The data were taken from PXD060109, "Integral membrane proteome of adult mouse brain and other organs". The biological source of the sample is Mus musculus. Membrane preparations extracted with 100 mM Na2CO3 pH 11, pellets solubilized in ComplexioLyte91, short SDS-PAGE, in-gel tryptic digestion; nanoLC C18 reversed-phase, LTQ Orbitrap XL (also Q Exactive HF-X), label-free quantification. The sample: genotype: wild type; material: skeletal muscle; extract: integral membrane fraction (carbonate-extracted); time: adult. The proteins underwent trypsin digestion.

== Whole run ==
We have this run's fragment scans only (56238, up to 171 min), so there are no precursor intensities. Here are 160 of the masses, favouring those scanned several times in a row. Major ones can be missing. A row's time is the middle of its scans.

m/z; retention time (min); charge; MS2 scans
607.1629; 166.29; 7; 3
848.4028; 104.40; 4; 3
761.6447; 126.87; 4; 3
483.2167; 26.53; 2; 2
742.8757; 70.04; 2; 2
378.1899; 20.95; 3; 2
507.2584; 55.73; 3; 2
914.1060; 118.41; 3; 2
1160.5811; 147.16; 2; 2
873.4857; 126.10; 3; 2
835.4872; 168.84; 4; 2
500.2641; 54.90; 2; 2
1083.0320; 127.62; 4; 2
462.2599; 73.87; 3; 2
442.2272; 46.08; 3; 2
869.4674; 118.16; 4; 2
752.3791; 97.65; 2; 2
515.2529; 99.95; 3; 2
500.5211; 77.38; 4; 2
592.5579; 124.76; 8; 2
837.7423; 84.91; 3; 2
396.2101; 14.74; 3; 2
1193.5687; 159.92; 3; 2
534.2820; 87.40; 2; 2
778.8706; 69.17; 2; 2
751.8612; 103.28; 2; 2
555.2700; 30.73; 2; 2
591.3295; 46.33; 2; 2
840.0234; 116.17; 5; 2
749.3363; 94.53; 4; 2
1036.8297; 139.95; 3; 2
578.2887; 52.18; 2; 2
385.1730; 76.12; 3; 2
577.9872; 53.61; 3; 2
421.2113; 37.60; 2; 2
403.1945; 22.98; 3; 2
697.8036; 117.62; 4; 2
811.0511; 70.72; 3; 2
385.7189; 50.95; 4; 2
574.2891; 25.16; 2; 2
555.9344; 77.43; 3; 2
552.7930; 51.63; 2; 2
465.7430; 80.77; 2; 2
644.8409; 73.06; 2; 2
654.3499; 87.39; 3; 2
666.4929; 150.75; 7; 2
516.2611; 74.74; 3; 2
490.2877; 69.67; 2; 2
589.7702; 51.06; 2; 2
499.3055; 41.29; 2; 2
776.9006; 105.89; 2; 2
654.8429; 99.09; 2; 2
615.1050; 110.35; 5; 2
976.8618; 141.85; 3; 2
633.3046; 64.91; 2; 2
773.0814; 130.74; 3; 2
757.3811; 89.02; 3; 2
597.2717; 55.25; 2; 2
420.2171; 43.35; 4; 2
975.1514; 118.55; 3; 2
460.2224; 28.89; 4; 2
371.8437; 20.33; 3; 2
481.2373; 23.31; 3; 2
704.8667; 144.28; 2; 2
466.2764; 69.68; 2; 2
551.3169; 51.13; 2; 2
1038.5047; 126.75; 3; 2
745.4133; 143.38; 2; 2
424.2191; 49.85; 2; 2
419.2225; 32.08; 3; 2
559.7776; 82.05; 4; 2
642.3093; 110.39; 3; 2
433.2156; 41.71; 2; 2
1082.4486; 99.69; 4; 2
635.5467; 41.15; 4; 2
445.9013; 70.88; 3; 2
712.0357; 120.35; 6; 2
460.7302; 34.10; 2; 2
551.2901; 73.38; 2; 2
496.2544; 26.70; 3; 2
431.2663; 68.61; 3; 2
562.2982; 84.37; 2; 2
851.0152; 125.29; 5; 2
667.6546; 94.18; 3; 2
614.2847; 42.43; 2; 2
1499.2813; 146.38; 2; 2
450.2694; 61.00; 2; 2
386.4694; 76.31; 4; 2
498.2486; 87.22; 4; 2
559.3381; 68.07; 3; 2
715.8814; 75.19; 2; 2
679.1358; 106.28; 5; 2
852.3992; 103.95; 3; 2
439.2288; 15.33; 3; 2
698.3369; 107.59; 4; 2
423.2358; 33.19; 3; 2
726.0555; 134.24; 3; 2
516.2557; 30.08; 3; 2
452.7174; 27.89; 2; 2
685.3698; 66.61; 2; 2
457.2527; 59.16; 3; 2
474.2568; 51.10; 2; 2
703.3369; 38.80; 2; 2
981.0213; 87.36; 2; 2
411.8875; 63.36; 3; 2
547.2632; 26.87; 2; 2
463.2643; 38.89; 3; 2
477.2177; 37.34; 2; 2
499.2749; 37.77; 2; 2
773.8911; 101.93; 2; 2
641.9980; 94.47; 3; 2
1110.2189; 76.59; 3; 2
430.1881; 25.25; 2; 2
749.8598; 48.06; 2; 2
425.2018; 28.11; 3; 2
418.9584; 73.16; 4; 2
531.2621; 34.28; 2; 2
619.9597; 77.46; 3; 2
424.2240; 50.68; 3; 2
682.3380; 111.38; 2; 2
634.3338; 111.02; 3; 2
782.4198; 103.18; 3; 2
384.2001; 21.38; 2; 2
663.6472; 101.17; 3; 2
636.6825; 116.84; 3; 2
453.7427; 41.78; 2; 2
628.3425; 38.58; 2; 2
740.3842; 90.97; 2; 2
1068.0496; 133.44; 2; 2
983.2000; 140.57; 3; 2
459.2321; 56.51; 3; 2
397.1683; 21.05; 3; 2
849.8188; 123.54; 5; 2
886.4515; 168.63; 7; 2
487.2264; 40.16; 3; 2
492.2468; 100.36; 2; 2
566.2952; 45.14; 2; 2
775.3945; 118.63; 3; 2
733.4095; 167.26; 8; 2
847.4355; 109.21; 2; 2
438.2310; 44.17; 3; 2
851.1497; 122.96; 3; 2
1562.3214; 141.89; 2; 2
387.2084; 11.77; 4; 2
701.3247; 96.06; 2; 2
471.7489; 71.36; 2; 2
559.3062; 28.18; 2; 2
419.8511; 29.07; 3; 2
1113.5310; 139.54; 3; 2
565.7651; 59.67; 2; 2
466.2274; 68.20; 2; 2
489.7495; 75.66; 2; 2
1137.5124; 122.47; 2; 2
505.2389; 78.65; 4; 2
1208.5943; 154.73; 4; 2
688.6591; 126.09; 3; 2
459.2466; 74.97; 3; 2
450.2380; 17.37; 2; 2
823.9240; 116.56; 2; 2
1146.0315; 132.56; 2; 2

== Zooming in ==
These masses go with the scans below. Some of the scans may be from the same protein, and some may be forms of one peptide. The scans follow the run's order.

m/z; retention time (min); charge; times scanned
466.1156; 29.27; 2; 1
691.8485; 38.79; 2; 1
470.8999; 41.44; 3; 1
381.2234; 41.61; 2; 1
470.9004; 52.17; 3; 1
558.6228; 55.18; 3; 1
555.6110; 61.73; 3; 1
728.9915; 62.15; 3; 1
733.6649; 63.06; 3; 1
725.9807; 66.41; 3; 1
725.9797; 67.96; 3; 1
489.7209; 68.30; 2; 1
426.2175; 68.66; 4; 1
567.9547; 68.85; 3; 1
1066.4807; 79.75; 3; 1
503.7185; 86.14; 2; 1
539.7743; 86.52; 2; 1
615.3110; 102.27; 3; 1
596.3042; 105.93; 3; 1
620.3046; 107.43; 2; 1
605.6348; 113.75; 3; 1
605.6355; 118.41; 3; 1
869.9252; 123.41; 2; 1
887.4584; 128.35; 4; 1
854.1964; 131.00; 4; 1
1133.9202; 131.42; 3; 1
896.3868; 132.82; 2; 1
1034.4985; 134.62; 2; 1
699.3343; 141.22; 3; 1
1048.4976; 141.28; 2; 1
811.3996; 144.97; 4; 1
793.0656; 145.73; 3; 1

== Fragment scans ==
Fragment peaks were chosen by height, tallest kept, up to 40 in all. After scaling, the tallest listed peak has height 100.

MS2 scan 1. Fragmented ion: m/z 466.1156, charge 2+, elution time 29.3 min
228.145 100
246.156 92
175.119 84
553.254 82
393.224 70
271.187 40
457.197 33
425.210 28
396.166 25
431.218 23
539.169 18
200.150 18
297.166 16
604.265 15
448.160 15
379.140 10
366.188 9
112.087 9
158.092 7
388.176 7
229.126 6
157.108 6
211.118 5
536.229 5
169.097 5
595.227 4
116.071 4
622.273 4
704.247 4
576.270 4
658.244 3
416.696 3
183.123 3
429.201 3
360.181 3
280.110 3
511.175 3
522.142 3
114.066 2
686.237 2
Peaks accounted for: nothing assigned
Proposed peptide: unassigned

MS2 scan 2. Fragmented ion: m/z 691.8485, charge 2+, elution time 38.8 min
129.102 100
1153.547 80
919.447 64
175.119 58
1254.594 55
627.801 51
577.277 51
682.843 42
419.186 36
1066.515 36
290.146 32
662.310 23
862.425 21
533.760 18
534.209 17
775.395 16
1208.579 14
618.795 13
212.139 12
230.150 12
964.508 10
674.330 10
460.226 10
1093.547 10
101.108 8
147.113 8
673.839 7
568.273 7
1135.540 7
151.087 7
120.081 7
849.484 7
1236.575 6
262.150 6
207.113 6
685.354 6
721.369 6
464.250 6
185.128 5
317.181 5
Peaks accounted for:
175.119  y1
290.146  y2
419.186  y3
534.209  y4
662.310  y5
775.395  y6
862.425  y7
919.447  y8
460.226  y8++
1066.515  y9
533.760  y9++
1153.547  y10
577.277  y10++
1254.594  y11
627.801  y11++
230.150  b2
317.181  b3
464.250  b4
849.484  b8
964.508  b9
1093.547  b10
1208.579  b11
1135.540  y10-H2O
568.273  y10-H2O++
1236.575  y11-H2O
618.795  y11-H2O++
212.139  b2-H2O
101.108  a1
682.843  precursor-H2O++
120.081  imm(F)
Proposed peptide: KTSFGSLKDEDR (prob. 99%)

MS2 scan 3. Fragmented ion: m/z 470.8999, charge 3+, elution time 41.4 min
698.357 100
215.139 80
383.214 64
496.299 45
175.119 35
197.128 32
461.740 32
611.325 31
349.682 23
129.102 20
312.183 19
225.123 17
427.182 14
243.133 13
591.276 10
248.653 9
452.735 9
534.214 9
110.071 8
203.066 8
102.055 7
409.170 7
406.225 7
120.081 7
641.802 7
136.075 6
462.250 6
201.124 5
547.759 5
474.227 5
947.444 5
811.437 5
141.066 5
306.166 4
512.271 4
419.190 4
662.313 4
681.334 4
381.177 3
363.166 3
Peaks accounted for:
175.119  y1
419.190  y3
534.214  y4
662.313  y5
947.444  y8
474.227  y8++
547.759  y9++
591.276  y10++
641.802  y11++
102.055  imm(E)
120.081  imm(F)
Proposed peptide: KTSFGS[+27.9949]LKDEDR (prob. 40%); or none of these (prob. 60%)

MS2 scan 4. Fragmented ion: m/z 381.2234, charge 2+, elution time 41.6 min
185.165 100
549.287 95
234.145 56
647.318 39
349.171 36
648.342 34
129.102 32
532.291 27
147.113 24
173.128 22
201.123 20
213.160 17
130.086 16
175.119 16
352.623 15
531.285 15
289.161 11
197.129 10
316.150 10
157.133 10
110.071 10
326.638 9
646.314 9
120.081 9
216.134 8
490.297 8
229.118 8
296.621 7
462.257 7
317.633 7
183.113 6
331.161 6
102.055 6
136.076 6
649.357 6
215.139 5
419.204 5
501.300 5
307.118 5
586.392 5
Peaks accounted for:
147.113  y1
234.145  y2
349.171  y3
462.257  y4
549.287  y5
213.160  b2
129.102  y1-H2O
130.086  y1-NH3
216.134  y2-H2O
331.161  y3-H2O
185.165  a2
173.128  int. SI-CO
183.113  int. SI-H2O
201.123  int. SI
229.118  int. ID
316.150  int. SID
Proposed peptide: LVSIDSK (prob. 90%)

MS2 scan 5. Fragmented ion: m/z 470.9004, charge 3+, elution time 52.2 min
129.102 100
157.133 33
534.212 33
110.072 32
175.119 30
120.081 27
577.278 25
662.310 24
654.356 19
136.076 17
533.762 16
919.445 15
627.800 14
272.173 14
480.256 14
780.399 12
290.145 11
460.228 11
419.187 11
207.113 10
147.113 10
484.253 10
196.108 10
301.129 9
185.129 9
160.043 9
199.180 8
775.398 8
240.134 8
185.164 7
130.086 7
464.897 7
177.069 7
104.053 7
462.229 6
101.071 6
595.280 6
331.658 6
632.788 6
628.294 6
Relative to scan 2, this peptide measures about 28.00 Da heavier. Recurring here: that scan's y4, y5, y6, y8, y8++, y9++, y10++ and y11++.
Peaks accounted for:
175.119  y1
290.145  y2
419.187  y3
534.212  y4
662.310  y5
331.658  y5++
775.398  y6
919.445  y8
460.228  y8++
533.762  y9++
577.278  y10++
627.800  y11++
240.134  b2-H2O
129.102  a1
464.897  precursor-H2O+++
120.081  imm(F)
Proposed peptide: [+27.9949]-KTSFGSLKDEDR (prob. 50%); or K[+27.9949]TSFGSLKDEDR (prob. 25%); or KT[+27.9949]SFGSLKDEDR (prob. 10%)

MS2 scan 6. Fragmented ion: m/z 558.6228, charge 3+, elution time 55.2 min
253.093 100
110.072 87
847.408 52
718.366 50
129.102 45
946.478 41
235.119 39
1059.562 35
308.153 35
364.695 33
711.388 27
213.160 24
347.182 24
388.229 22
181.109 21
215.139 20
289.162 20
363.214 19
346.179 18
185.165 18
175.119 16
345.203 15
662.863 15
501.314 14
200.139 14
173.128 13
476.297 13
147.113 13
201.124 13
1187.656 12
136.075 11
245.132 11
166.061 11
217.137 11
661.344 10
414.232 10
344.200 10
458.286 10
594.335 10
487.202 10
Peaks accounted for:
175.119  y1
289.162  y3
388.229  y4
501.314  y5
661.344  y6
718.366  y7
847.408  y8
946.478  y9
1059.562  y10
1187.656  y11
594.335  y11++
662.863  y12++
711.388  y13++
253.093  b2
487.202  b4
308.153  b5++
364.695  b6++
414.232  b7++
185.165  int. LV-CO
213.160  int. LV
235.119  int. PH
363.214  int. PHK
476.297  int. PHKL
110.072  imm(H)
Proposed peptide: HDPHKLVEGC[+57.0215]LVGGR (prob. 99%)

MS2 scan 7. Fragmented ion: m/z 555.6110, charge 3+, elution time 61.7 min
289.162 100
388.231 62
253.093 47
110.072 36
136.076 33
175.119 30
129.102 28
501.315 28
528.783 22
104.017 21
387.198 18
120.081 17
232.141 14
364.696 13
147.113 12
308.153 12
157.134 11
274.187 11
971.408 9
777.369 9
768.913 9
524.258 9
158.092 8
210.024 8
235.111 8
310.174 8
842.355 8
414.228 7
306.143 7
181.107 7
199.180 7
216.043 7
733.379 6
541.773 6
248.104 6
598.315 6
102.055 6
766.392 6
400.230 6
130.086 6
Against scan 6, this peptide measures about 9.04 Da lighter. Recurring here: scan 6's b2, b5++, b6++, b7++, y1, y3, y4 and y5.
Peaks accounted for:
175.119  y1
232.141  y2
289.162  y3
388.231  y4
501.315  y5
253.093  b2
308.153  b5++
364.696  b6++
414.228  b7++
158.092  y1-NH3
102.055  imm(E)
110.072  imm(H)
Proposed peptide: HDPHKLVEGC[+47.9847]LVGGR (prob. 85%); or none of these (prob. 15%)

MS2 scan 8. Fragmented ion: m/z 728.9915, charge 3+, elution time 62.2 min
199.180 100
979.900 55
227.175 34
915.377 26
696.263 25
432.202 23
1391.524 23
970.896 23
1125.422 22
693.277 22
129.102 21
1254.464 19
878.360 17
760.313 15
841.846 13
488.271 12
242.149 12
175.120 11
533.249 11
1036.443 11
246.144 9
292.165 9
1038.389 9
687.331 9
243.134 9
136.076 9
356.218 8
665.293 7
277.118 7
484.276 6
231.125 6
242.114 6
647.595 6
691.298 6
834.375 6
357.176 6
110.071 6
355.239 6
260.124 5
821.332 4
Peaks accounted for:
175.120  y1
432.202  y3
533.249  y4
693.277  y5
821.332  y6
878.360  y7
1038.389  y8
1125.422  y9
1254.464  y10
1391.524  y11
696.263  y11++
760.313  y12++
841.846  y13++
915.377  y14++
979.900  y15++
1036.443  y16++
691.298  y16+++
227.175  b2
356.218  b3
970.896  y15-H2O++
199.180  a2
243.134  int. IE
277.118  int. EF
292.165  int. YK
110.071  imm(H)
136.076  imm(Y)
Proposed peptide: LIEFYKHESC[+57.0215]GQC[+57.0215]TPC[+57.0215]R (prob. 99%)

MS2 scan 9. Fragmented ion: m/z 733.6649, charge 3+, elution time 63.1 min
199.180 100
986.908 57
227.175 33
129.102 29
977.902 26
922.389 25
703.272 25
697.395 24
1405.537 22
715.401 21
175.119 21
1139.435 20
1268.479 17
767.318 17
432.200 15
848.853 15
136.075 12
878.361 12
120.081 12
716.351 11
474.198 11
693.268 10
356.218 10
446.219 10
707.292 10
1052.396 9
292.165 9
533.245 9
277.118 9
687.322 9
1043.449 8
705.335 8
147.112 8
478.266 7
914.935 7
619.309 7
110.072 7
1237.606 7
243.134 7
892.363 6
Relative to scan 8, the neutral mass is about 14.02 Da heavier. Recurring here: that scan's b2, b3 and y1. Moved by the same mass: that scan's y3 to 446.219, y5 to 707.292, y8 to 1052.396, y9 to 1139.435, y10 to 1268.479.
Peaks accounted for:
175.119  y1
446.219  y3
707.292  y5
1052.396  y8
1139.435  y9
1268.479  y10
1405.537  y11
703.272  y11++
767.318  y12++
848.853  y13++
922.389  y14++
986.908  y15++
1043.449  y16++
227.175  b2
356.218  b3
977.902  y15-H2O++
199.180  a2
243.134  int. IE
277.118  int. EF
292.165  int. YK
110.072  imm(H)
120.081  imm(F)
136.075  imm(Y)
Proposed peptide: LIEFYKHESC[+57.0215]GQC[+57.0215]TPC[+71.0371]R (prob. 75%); or none of these (prob. 25%)

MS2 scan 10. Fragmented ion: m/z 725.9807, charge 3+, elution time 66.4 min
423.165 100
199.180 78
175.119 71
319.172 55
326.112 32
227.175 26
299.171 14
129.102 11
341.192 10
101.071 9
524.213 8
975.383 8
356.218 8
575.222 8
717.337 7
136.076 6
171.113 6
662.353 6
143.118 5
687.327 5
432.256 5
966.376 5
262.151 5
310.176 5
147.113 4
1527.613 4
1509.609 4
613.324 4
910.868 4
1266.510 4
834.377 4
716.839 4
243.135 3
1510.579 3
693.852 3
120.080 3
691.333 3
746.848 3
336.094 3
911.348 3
Compared with scan 8, this peptide measures about 9.03 Da lighter. Recurring here: that scan's b2, b3 and y1. Shifted by that mass, divided by the ion's charge: that scan's y3 to 423.165, y4 to 524.213, y14++ to 910.868, y15++ to 975.383.
Peaks accounted for:
175.119  y1
326.112  y2
423.165  y3
524.213  y4
1510.579  y12
910.868  y14++
975.383  y15++
227.175  b2
356.218  b3
746.848  b12++
966.376  y15-H2O++
199.180  a2
243.135  int. IE
101.071  imm(Q)
120.080  imm(F)
136.076  imm(Y)
Proposed peptide: LIEFYKHESC[+57.0215]GQC[+57.0215]TPC[+47.9847]R (prob. 90%)

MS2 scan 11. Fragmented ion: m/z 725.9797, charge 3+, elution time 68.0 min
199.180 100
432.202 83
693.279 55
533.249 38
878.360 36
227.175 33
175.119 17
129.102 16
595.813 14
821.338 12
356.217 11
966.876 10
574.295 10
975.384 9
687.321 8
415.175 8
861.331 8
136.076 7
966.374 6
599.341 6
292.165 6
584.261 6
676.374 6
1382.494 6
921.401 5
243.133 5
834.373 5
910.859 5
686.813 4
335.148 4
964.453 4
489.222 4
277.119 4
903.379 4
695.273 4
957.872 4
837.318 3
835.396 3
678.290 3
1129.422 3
The same precursor as scan 10, but 2 min later. A modification may sit on another residue here, which would move the fragments between the two sites. The peaks in common include that scan's b2, b3, y1, y14++ and y15++.
Peaks accounted for:
175.119  y1
335.148  y2
432.202  y3
533.249  y4
693.279  y5
821.338  y6
878.360  y7
1382.494  y11
837.318  y13++
910.859  y14++
975.384  y15++
227.175  b2
356.217  b3
574.295  b9++
921.401  b15++
415.175  y3-NH3
861.331  y7-NH3
966.374  y15-H2O++
966.876  y15-NH3++
199.180  a2
243.133  int. IE
277.119  int. EF
292.165  int. YK
136.076  imm(Y)
Proposed peptide: LIEFYKHESC[+47.9847]GQC[+57.0215]TPC[+57.0215]R (prob. 90%)

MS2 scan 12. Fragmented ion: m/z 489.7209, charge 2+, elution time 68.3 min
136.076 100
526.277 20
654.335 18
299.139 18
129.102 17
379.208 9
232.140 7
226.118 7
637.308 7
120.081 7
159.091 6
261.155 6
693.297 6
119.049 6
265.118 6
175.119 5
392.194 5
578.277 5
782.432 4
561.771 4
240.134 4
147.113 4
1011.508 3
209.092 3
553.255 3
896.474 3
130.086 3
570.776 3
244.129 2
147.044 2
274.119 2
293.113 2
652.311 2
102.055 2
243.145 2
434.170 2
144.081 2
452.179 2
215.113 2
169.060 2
Peaks accounted for:
147.113  y1
261.155  y2
392.194  y3
578.277  y4
693.297  y5
129.102  y1-H2O
130.086  y1-NH3
243.145  y2-H2O
244.129  y2-NH3
169.060  b2-H2O
102.055  a1
159.091  imm(W)
Proposed peptide: EGVDWMNK (prob. 90%)
Another precursor seems to contribute: YYEDNKQFFGR [z=3] - y1 175.119, y2 232.140, y3 379.208, y4 526.277, y5 654.335, y6 782.432, y7 896.474

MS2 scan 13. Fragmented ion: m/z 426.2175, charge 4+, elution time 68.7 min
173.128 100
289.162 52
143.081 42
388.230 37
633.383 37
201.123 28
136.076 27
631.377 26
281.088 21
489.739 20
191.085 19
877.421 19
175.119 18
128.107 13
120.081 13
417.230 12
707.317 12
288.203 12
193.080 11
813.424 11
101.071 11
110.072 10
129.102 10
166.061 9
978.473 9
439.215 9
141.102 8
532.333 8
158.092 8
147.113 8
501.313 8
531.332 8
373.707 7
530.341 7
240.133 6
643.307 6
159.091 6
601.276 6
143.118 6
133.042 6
Against scan 6, this peptide measures about 27.99 Da heavier. The peaks in common include scan 6's y1, y3, y4 and y5. Shifted by that mass: scan 6's b2 to 281.088.
Peaks accounted for:
175.119  y1
289.162  y3
388.230  y4
501.313  y5
166.061  b1
281.088  b2
601.276  b10++
158.092  y1-NH3
110.072  imm(H)
133.042  imm(C(cam))
Proposed peptide: [+27.9949]-HDPHKLVEGC[+57.0215]LVGGR (prob. 85%); or none of these (prob. 15%)

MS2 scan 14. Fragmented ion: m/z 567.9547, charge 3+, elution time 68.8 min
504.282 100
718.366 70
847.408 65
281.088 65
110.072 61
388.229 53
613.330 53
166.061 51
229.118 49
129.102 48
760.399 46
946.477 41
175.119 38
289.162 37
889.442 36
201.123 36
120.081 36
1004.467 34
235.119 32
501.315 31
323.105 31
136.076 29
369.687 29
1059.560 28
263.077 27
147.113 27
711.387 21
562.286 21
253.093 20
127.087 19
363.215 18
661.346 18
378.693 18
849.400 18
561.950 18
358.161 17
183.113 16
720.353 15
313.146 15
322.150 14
Same neutral mass as scan 13, in a different charge state and at about the same time. Shared peaks include scan 13's b1, b2, y1, y3, y4 and y5.
Peaks accounted for:
175.119  y1
289.162  y3
388.229  y4
501.315  y5
661.346  y6
718.366  y7
847.408  y8
946.477  y9
1059.560  y10
711.387  y13++
166.061  b1
281.088  b2
322.150  b5++
378.693  b6++
263.077  b2-H2O
313.146  b5-H2O++
369.687  b6-H2O++
253.093  a2
561.950  precursor-H2O+++
201.123  int. VE-CO
229.118  int. VE
235.119  int. PH
363.215  int. PHK
110.072  imm(H)
562.286  precursor-H2O+++ M+1
Proposed peptide: [+27.9949]-HDPHKLVEGC[+57.0215]LVGGR (prob. 85%); or none of these (prob. 15%)

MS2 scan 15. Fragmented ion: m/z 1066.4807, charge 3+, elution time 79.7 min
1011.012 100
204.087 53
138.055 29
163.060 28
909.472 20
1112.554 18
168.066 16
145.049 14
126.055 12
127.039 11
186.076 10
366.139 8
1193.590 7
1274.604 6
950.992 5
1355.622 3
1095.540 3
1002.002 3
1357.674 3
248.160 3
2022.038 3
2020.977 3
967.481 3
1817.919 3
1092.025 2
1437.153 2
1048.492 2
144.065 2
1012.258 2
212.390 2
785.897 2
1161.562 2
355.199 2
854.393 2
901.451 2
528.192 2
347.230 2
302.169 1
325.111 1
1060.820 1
Peaks accounted for: nothing assigned
Proposed peptide: not identified

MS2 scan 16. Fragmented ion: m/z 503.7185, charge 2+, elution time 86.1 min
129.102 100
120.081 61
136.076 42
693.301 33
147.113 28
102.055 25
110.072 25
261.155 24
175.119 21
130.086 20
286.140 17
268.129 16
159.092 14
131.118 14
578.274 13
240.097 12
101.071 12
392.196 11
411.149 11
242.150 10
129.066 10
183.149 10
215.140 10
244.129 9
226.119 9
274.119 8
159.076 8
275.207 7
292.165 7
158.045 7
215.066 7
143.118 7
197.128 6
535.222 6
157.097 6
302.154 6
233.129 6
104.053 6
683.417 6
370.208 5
Against scan 12, the neutral mass is about 28.00 Da heavier. Shared peaks include scan 12's y1, y2, y3, y4 and y5.
Peaks accounted for:
147.113  y1
261.155  y2
392.196  y3
578.274  y4
693.301  y5
158.045  b1
215.066  b2
129.102  y1-H2O
130.086  y1-NH3
244.129  y2-NH3
411.149  b4-H2O
286.140  a3
102.055  imm(E)
104.053  imm(M)
159.092  imm(W)
Proposed peptide: [+27.9949]-EGVDWMNK (prob. 90%)

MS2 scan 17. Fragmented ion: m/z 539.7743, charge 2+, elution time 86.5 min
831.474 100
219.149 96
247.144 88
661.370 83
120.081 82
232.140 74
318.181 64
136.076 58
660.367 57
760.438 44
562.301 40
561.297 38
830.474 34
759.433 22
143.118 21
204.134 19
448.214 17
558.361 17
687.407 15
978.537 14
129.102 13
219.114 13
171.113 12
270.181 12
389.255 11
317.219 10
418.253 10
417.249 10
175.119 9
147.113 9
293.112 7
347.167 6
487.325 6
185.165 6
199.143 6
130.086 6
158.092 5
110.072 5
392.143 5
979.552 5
Peaks accounted for:
147.113  y1
204.134  y2
317.219  y3
487.325  y5
558.361  y6
687.407  y7
392.143  b3
129.102  y1-H2O
130.086  y1-NH3
136.076  imm(Y)
Proposed peptide: [+27.9949]-EAYEAGLIGK (prob. 35%); or none of these (prob. 65%)

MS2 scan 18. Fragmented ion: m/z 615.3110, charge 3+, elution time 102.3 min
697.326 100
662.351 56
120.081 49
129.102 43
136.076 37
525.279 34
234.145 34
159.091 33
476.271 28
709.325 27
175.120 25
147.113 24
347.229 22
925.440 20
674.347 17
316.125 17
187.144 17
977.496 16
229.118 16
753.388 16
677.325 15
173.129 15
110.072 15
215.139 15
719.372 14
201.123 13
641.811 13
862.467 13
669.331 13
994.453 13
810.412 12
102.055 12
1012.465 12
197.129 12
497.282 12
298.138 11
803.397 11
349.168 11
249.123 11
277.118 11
Peaks accounted for:
147.113  y1
234.145  y2
347.229  y3
476.271  y4
662.351  y5
862.467  y7
674.347  y11++
697.326  b7
349.168  b7++
810.412  b8
129.102  y1-H2O
669.331  a7
173.129  int. SL-CO
201.123  int. SL
298.138  int. PAE
102.055  imm(E)
159.091  imm(W)
Proposed peptide: GDARPAEID[+57.0215]SLWEISK (prob. 20%); or GDARPAEIDSLWE[+57.0215]ISK (prob. 20%); or none of these (prob. 60%)

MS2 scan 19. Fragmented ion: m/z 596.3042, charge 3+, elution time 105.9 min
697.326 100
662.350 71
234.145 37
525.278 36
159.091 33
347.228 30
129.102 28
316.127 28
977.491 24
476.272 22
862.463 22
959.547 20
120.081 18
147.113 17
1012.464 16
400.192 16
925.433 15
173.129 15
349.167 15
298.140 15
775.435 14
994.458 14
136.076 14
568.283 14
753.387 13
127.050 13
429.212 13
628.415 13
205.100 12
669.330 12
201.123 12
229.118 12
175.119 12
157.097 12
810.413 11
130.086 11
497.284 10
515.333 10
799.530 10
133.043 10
Peaks accounted for:
147.113  y1
234.145  y2
347.228  y3
476.272  y4
662.350  y5
775.435  y6
862.463  y7
977.491  y8
400.192  b4
568.283  b6
697.326  b7
349.167  b7++
810.413  b8
925.433  b9
1012.464  b10
129.102  y1-H2O
130.086  y1-NH3
994.458  b10-H2O
669.330  a7
173.129  int. SL-CO
201.123  int. SL
229.118  int. ID
298.140  int. PAE
316.127  int. WE
429.212  int. LWE
159.091  imm(W)
Proposed peptide: GDARPAEIDSLWEISK (prob. 99%)

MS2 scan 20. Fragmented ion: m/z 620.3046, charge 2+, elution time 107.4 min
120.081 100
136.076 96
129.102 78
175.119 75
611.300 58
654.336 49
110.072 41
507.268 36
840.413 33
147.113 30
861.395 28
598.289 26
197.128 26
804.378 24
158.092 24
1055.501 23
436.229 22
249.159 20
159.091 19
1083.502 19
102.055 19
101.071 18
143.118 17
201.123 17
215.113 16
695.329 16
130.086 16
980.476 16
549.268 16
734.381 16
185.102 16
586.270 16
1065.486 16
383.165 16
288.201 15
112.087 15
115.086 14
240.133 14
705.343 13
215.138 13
Peaks accounted for:
175.119  y1
436.229  y4
507.268  y5
654.336  y6
840.413  y7
1055.501  y10
185.102  b1
586.270  b5
804.378  b7
861.395  b8
1065.486  b10
158.092  y1-NH3
215.113  y2-NH3
980.476  y9-H2O
383.165  b4-NH3
611.300  precursor-H2O++
112.087  imm(R-NH3)
120.081  imm(F)
159.091  imm(W)
Proposed peptide: [+27.9949]-RGGTWFAGFGR (prob. 85%); or none of these (prob. 15%)

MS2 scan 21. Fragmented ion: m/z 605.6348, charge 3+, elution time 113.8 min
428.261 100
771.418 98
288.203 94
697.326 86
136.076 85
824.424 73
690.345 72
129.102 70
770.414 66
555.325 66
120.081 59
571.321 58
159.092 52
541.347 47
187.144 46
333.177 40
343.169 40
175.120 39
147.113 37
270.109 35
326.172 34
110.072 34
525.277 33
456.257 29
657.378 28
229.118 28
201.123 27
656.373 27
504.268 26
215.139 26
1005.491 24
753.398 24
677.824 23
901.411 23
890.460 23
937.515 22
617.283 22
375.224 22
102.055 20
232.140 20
Peaks accounted for:
147.113  y1
375.224  y3
504.268  y4
690.345  y5
890.460  y7
1005.491  y8
697.326  b7
129.102  y1-H2O
102.055  imm(E)
159.092  imm(W)
Proposed peptide: GDARPAEIDSLWEIS[+27.9949]K (prob. 40%); or none of these (prob. 60%)

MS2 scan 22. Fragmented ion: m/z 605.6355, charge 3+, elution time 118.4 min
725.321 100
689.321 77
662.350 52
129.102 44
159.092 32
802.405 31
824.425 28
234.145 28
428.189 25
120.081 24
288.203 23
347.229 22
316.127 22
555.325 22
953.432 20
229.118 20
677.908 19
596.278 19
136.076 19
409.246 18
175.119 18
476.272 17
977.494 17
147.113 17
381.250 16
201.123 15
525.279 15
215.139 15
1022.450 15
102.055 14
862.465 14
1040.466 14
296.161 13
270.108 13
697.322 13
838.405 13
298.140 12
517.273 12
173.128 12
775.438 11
Relative to scan 19, this peptide measures about 27.99 Da heavier. The peaks in common include scan 19's y1, y2, y3, y4, y5, y6, y7 and y8. Shifted by that mass: that scan's b4 to 428.189, b6 to 596.278, b7 to 725.321, b8 to 838.405, b9 to 953.432.
Peaks accounted for:
147.113  y1
234.145  y2
347.229  y3
476.272  y4
662.350  y5
775.438  y6
862.465  y7
977.494  y8
428.189  b4
596.278  b6
725.321  b7
838.405  b8
953.432  b9
1040.466  b10
129.102  y1-H2O
1022.450  b10-H2O
697.322  a7
173.128  int. SL-CO
201.123  int. SL
229.118  int. ID
298.140  int. PAE
316.127  int. WE
102.055  imm(E)
159.092  imm(W)
Proposed peptide: [+27.9949]-GDARPAEIDSLWEISK (prob. 80%); or none of these (prob. 20%)

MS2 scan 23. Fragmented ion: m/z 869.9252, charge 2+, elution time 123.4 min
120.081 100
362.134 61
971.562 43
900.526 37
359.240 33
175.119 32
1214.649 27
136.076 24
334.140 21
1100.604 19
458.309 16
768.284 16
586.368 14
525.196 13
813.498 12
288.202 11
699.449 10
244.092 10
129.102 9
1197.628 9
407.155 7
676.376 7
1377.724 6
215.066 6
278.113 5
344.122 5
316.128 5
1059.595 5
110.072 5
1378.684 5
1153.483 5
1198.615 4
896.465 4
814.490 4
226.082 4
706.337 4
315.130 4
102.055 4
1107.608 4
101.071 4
Peaks accounted for:
175.119  y1
288.202  y2
359.240  y3
458.309  y4
586.368  y5
699.449  y6
813.498  y7
900.526  y8
971.562  y9
1100.604  y10
1214.649  y11
1377.724  y12
215.066  b2
362.134  b3
525.196  b4
768.284  b6
1153.483  b10
1197.628  y11-NH3
344.122  b3-H2O
334.140  a3
226.082  int. NE-H2O
244.092  int. NE
278.113  int. YN
315.130  int. NEA
407.155  int. YNE
101.071  imm(Q)
102.055  imm(E)
120.081  imm(F)
136.076  imm(Y)
Proposed peptide: [+27.9949]-GEFYNEASNLQVAIR (prob. 85%); or none of these (prob. 15%)

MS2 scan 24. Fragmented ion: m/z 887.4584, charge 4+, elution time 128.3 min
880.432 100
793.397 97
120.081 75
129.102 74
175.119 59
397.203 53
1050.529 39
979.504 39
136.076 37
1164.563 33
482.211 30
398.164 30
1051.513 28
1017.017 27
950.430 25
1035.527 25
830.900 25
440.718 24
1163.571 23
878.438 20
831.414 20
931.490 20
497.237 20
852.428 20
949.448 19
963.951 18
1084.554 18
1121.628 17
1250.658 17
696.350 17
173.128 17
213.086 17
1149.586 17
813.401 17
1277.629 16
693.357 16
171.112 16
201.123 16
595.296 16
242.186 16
Peaks accounted for:
175.119  y1
482.211  y3
595.296  y4
696.350  y5
793.397  y6
397.203  y6++
880.432  y7
440.718  y7++
979.504  y8
1050.529  y9
1149.586  y10
1250.658  y11
242.186  b2
1121.628  b11
1084.554  b21++
171.112  int. VA
173.128  int. TV-CO
201.123  int. TV
120.081  imm(F)
Proposed peptide: LKPPFPADVGVFGC[+57.0215]PTTVANVETVAVSPTIC[+47.9847]RR (prob. 35%); or none of these (prob. 65%)

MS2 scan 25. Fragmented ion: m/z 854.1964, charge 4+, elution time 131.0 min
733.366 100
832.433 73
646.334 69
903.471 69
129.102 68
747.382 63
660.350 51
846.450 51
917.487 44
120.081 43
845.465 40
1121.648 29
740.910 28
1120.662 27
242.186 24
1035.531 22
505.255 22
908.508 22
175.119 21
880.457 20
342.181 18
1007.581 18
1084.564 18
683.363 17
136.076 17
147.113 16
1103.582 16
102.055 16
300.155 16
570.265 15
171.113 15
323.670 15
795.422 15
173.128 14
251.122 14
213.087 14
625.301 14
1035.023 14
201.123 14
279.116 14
Peaks accounted for:
175.119  y1
660.350  y5
747.382  y6
846.450  y7
917.487  y8
242.186  b2
1035.023  b20++
1084.564  b21++
300.155  int. PTT
342.181  int. PPF
625.301  int. PPFPAD
102.055  imm(E)
120.081  imm(F)
1035.531  b20++ M+1
Proposed peptide: LKPPFPADVGVFGC[+57.0215]PTTVANVETVAVSPTIC[+71.0371]R (prob. 35%); or none of these (prob. 65%)

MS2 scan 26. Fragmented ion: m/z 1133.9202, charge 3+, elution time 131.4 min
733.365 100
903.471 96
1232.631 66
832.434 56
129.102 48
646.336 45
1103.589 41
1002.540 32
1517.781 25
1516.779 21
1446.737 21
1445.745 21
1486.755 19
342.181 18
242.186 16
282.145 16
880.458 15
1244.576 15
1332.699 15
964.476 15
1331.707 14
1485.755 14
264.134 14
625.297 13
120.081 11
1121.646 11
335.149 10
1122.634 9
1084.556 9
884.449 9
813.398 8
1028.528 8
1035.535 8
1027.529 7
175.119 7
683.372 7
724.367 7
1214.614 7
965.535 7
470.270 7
Peaks accounted for:
175.119  y1
335.149  y2
646.336  y5
733.365  y6
832.434  y7
903.471  y8
1002.540  y9
1103.589  y10
1232.631  y11
1331.707  y12
1445.745  y13
1516.779  y14
242.186  b2
1485.755  b14
1084.556  b21++
1214.614  y11-H2O
884.449  b17-NH3++
342.181  int. PPF
625.297  int. PPFPAD
120.081  imm(F)
1332.699  y12 M+1
1446.737  y13 M+1
1486.755  b14 M+1
1517.781  y14 M+1
Proposed peptide: LKPPFPADVGVFGC[+57.0215]PTTVANVETVAVSPTIC[+57.0215]R (prob. 98%)

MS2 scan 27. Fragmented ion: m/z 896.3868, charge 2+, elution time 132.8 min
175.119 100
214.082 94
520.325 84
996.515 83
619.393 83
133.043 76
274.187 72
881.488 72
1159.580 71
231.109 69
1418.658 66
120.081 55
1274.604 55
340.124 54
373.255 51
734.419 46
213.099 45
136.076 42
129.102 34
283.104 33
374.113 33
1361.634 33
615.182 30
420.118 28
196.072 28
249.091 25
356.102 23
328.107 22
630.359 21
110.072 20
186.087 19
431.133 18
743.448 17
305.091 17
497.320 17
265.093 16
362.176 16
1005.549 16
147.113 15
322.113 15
Peaks accounted for:
175.119  y1
274.187  y2
373.255  y3
520.325  y4
619.393  y5
734.419  y6
881.488  y7
996.515  y8
1159.580  y9
1274.604  y10
1361.634  y11
1418.658  y12
214.082  b2
374.113  b3
431.133  b4
196.072  b2-H2O
356.102  b3-H2O
615.182  b6-H2O
186.087  a2
305.091  int. C[+57.0215]GS
420.118  int. C[+57.0215]GSD
120.081  imm(F)
133.043  imm(C(cam))
136.076  imm(Y)
Proposed peptide: [+27.9949]-NAC[+57.0215]GSDYDFDVFVVR (prob. 85%); or none of these (prob. 15%)

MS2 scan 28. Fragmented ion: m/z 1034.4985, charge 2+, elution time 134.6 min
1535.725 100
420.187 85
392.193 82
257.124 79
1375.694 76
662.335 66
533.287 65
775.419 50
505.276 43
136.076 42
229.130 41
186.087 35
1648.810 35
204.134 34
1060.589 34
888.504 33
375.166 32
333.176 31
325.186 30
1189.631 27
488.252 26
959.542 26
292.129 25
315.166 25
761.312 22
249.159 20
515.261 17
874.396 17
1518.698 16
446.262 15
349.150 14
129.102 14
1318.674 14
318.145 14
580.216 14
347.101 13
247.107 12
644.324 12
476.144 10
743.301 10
Peaks accounted for:
204.134  y2
333.176  y3
446.262  y4
533.287  y5
662.335  y6
775.419  y7
888.504  y8
959.542  y9
1060.589  y10
1189.631  y11
1318.674  y12
1375.694  y13
1648.810  y15
186.087  b3
257.124  b4
420.187  b5
129.102  y1-H2O
315.166  y3-H2O
644.324  y6-H2O
1518.698  y14-NH3
515.261  b6-H2O
229.130  a4
392.193  a5
292.129  int. GAY
347.101  int. C[+57.0215]GE
476.144  int. C[+57.0215]GEE
136.076  imm(Y)
Proposed peptide: GAGAYIC[+57.0215]GEETALIESIEGK (prob. 99%)

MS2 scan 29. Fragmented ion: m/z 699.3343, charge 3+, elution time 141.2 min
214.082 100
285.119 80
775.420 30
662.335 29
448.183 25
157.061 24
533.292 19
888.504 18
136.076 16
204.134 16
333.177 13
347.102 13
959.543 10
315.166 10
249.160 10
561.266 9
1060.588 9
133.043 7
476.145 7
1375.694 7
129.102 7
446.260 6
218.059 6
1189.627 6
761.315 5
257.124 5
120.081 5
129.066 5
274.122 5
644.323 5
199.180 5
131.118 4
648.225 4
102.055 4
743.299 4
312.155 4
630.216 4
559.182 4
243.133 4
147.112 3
Against scan 28, the neutral mass is about 28.00 Da heavier. Recurring here: that scan's y5, y6, y7, y8, y9, y10, y11 and y13. Shifted by that mass: scan 28's b3 to 214.082, b4 to 285.119, b5 to 448.183.
Peaks accounted for:
147.112  y1
204.134  y2
333.177  y3
446.260  y4
533.292  y5
662.335  y6
775.420  y7
888.504  y8
959.543  y9
1060.588  y10
1189.627  y11
1375.694  y13
157.061  b2
214.082  b3
285.119  b4
448.183  b5
561.266  b6
129.102  y1-H2O
315.166  y3-H2O
644.323  y6-H2O
129.066  a2
257.124  a4
218.059  int. C[+57.0215]G
243.133  int. IE
274.122  int. IC[+57.0215]
347.102  int. C[+57.0215]GE
476.145  int. C[+57.0215]GEE
102.055  imm(E)
133.043  imm(C(cam))
136.076  imm(Y)
Proposed peptide: [+27.9949]-GAGAYIC[+57.0215]GEETALIESIEGK (prob. 90%)

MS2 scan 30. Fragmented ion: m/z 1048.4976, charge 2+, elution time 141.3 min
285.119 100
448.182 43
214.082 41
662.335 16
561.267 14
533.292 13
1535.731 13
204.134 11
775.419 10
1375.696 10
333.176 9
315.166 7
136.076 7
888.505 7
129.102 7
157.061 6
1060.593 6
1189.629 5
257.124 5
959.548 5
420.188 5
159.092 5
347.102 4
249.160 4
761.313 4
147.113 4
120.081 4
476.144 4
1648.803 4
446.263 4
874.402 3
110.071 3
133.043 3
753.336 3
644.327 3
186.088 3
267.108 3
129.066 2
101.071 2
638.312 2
The same neutral mass as scan 29, in a different charge state and at about the same time. The peaks in common include that scan's y5, y6, y7, y8, y9, y10, y11 and y13.
Peaks accounted for:
147.113  y1
204.134  y2
333.176  y3
446.263  y4
533.292  y5
662.335  y6
775.419  y7
888.505  y8
959.548  y9
1060.593  y10
1189.629  y11
1375.696  y13
1535.731  y14
1648.803  y15
157.061  b2
214.082  b3
285.119  b4
448.182  b5
561.267  b6
129.102  y1-H2O
315.166  y3-H2O
644.327  y6-H2O
267.108  b4-H2O
129.066  a2
186.088  a3
257.124  a4
420.188  a5
347.102  int. C[+57.0215]GE
476.144  int. C[+57.0215]GEE
133.043  imm(C(cam))
136.076  imm(Y)
Proposed peptide: [+27.9949]-GAGAYIC[+57.0215]GEETALIESIEGK (prob. 90%)

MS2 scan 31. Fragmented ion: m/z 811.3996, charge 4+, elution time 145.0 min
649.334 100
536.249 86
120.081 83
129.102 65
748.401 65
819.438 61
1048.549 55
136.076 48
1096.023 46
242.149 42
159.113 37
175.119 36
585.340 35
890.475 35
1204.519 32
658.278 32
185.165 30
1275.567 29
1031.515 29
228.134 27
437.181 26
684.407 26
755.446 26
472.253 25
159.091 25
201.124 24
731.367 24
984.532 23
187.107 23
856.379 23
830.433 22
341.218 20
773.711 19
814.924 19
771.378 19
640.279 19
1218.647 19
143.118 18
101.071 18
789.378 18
Peaks accounted for:
175.119  y1
437.181  y3
536.249  y4
649.334  y5
748.401  y6
819.438  y7
890.475  y8
1048.549  y10
1218.647  y12
187.107  b2
789.378  b7
472.253  y4-CH4SO
684.407  y6-CH4SO
1031.515  y10-NH3
814.924  y16-H2O++
159.113  a2
201.124  int. TV
228.134  int. VQ
242.149  int. AAV
341.218  int. LVQ
101.071  imm(Q)
120.081  imm(F)
Proposed peptide: SVC[+57.0215]ETVLM[+15.9949]DFDALVQAQTGLGTAAVIVM[+15.9949]DR (prob. 90%)

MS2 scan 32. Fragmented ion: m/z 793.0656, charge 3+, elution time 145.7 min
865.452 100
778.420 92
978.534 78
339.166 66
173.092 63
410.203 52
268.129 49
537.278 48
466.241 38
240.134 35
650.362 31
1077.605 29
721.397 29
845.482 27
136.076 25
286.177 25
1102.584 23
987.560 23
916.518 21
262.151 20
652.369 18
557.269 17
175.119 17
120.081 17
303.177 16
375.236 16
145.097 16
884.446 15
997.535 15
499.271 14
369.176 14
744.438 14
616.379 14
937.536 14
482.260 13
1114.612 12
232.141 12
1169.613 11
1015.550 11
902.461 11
Peaks accounted for: nothing assigned
Proposed peptide: unknown
Part of the spectrum fits: TALPAAELGLYSLVLSGALAYAGR [z=3] - b2 173.092, y1 175.119, y2 232.141, b3 286.177, y3 303.177, y4 466.241, y5 537.278, y6 650.362, y7 721.397, y8 778.420, y9 865.452, b10 937.536, y10 978.534, y11 1077.605

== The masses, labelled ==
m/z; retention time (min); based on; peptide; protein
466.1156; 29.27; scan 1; unlabelled; -
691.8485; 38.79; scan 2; KTSFGSLKDEDR; Ndufv1
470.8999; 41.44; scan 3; KTSFGS[+27.9949]LKDEDR (only a guess); Ndufv1, if the peptide is right
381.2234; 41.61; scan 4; LVSIDSK; Flna (or a close relative)
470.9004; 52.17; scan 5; [+27.9949]-KTSFGSLKDEDR (site uncertain); Ndufv1
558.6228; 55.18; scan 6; HDPHKLVEGC[+57.0215]LVGGR; Ndufv1
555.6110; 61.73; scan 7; HDPHKLVEGC[+47.9847]LVGGR; Ndufv1
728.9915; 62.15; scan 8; LIEFYKHESC[+57.0215]GQC[+57.0215]TPC[+57.0215]R; Ndufv1
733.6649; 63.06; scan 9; LIEFYKHESC[+57.0215]GQC[+57.0215]TPC[+71.0371]R (uncertain); Ndufv1, if the peptide is right
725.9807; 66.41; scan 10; LIEFYKHESC[+57.0215]GQC[+57.0215]TPC[+47.9847]R; Ndufv1
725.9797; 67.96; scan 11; LIEFYKHESC[+47.9847]GQC[+57.0215]TPC[+57.0215]R; Ndufv1
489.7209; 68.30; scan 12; EGVDWMNK; Ndufv1
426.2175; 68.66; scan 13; [+27.9949]-HDPHKLVEGC[+57.0215]LVGGR; Ndufv1
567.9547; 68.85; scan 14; [+27.9949]-HDPHKLVEGC[+57.0215]LVGGR; Ndufv1
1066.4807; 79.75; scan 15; unlabelled; -
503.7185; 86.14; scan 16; [+27.9949]-EGVDWMNK; Ndufv1
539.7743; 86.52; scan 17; [+27.9949]-EAYEAGLIGK (only a guess); Ndufv1, if the peptide is right
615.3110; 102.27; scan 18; GDARPAEID[+57.0215]SLWEISK (only a guess); Ndufv1, if the peptide is right
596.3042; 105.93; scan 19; GDARPAEIDSLWEISK; Ndufv1
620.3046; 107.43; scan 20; [+27.9949]-RGGTWFAGFGR; Ndufv1
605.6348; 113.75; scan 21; GDARPAEIDSLWEIS[+27.9949]K (only a guess); Ndufv1, if the peptide is right
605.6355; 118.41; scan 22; [+27.9949]-GDARPAEIDSLWEISK (uncertain); Ndufv1, if the peptide is right
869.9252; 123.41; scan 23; [+27.9949]-GEFYNEASNLQVAIR; Ndufv1
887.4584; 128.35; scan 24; LKPPFPADVGVFGC[+57.0215]PTTVANVETVAVSPTIC[+47.9847]RR (only a guess); Ndufv1, if the peptide is right
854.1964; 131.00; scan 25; LKPPFPADVGVFGC[+57.0215]PTTVANVETVAVSPTIC[+71.0371]R (only a guess); Ndufv1, if the peptide is right
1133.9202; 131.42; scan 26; LKPPFPADVGVFGC[+57.0215]PTTVANVETVAVSPTIC[+57.0215]R; Ndufv1
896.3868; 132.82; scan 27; [+27.9949]-NAC[+57.0215]GSDYDFDVFVVR; Ndufv1
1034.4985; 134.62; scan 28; GAGAYIC[+57.0215]GEETALIESIEGK; Ndufv1
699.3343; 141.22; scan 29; [+27.9949]-GAGAYIC[+57.0215]GEETALIESIEGK; Ndufv1
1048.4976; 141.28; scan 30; [+27.9949]-GAGAYIC[+57.0215]GEETALIESIEGK; Ndufv1
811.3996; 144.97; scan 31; SVC[+57.0215]ETVLM[+15.9949]DFDALVQAQTGLGTAAVIVM[+15.9949]DR; Ndufv1
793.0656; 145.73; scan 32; unlabelled; -

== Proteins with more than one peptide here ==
- Scans 2, 5, 6, 7, 8, 10, 11, 12, 13, 14, 16, 19, 20, 23, 26, 27, 28, 29, 30 and 31: 11 peptides of NADH dehydrogenase [ubiquinone] flavoprotein 1, mitochondrial (Ndufv1, Q91YT0). These scans cover residues 29-40, 133-147, 160-174, 185-219, 225-267, 330-359, 370-394 and 402-417 of its 464 residues. Scans 3, 9, 17, 18, 21, 22, 24 and 25 may belong here too.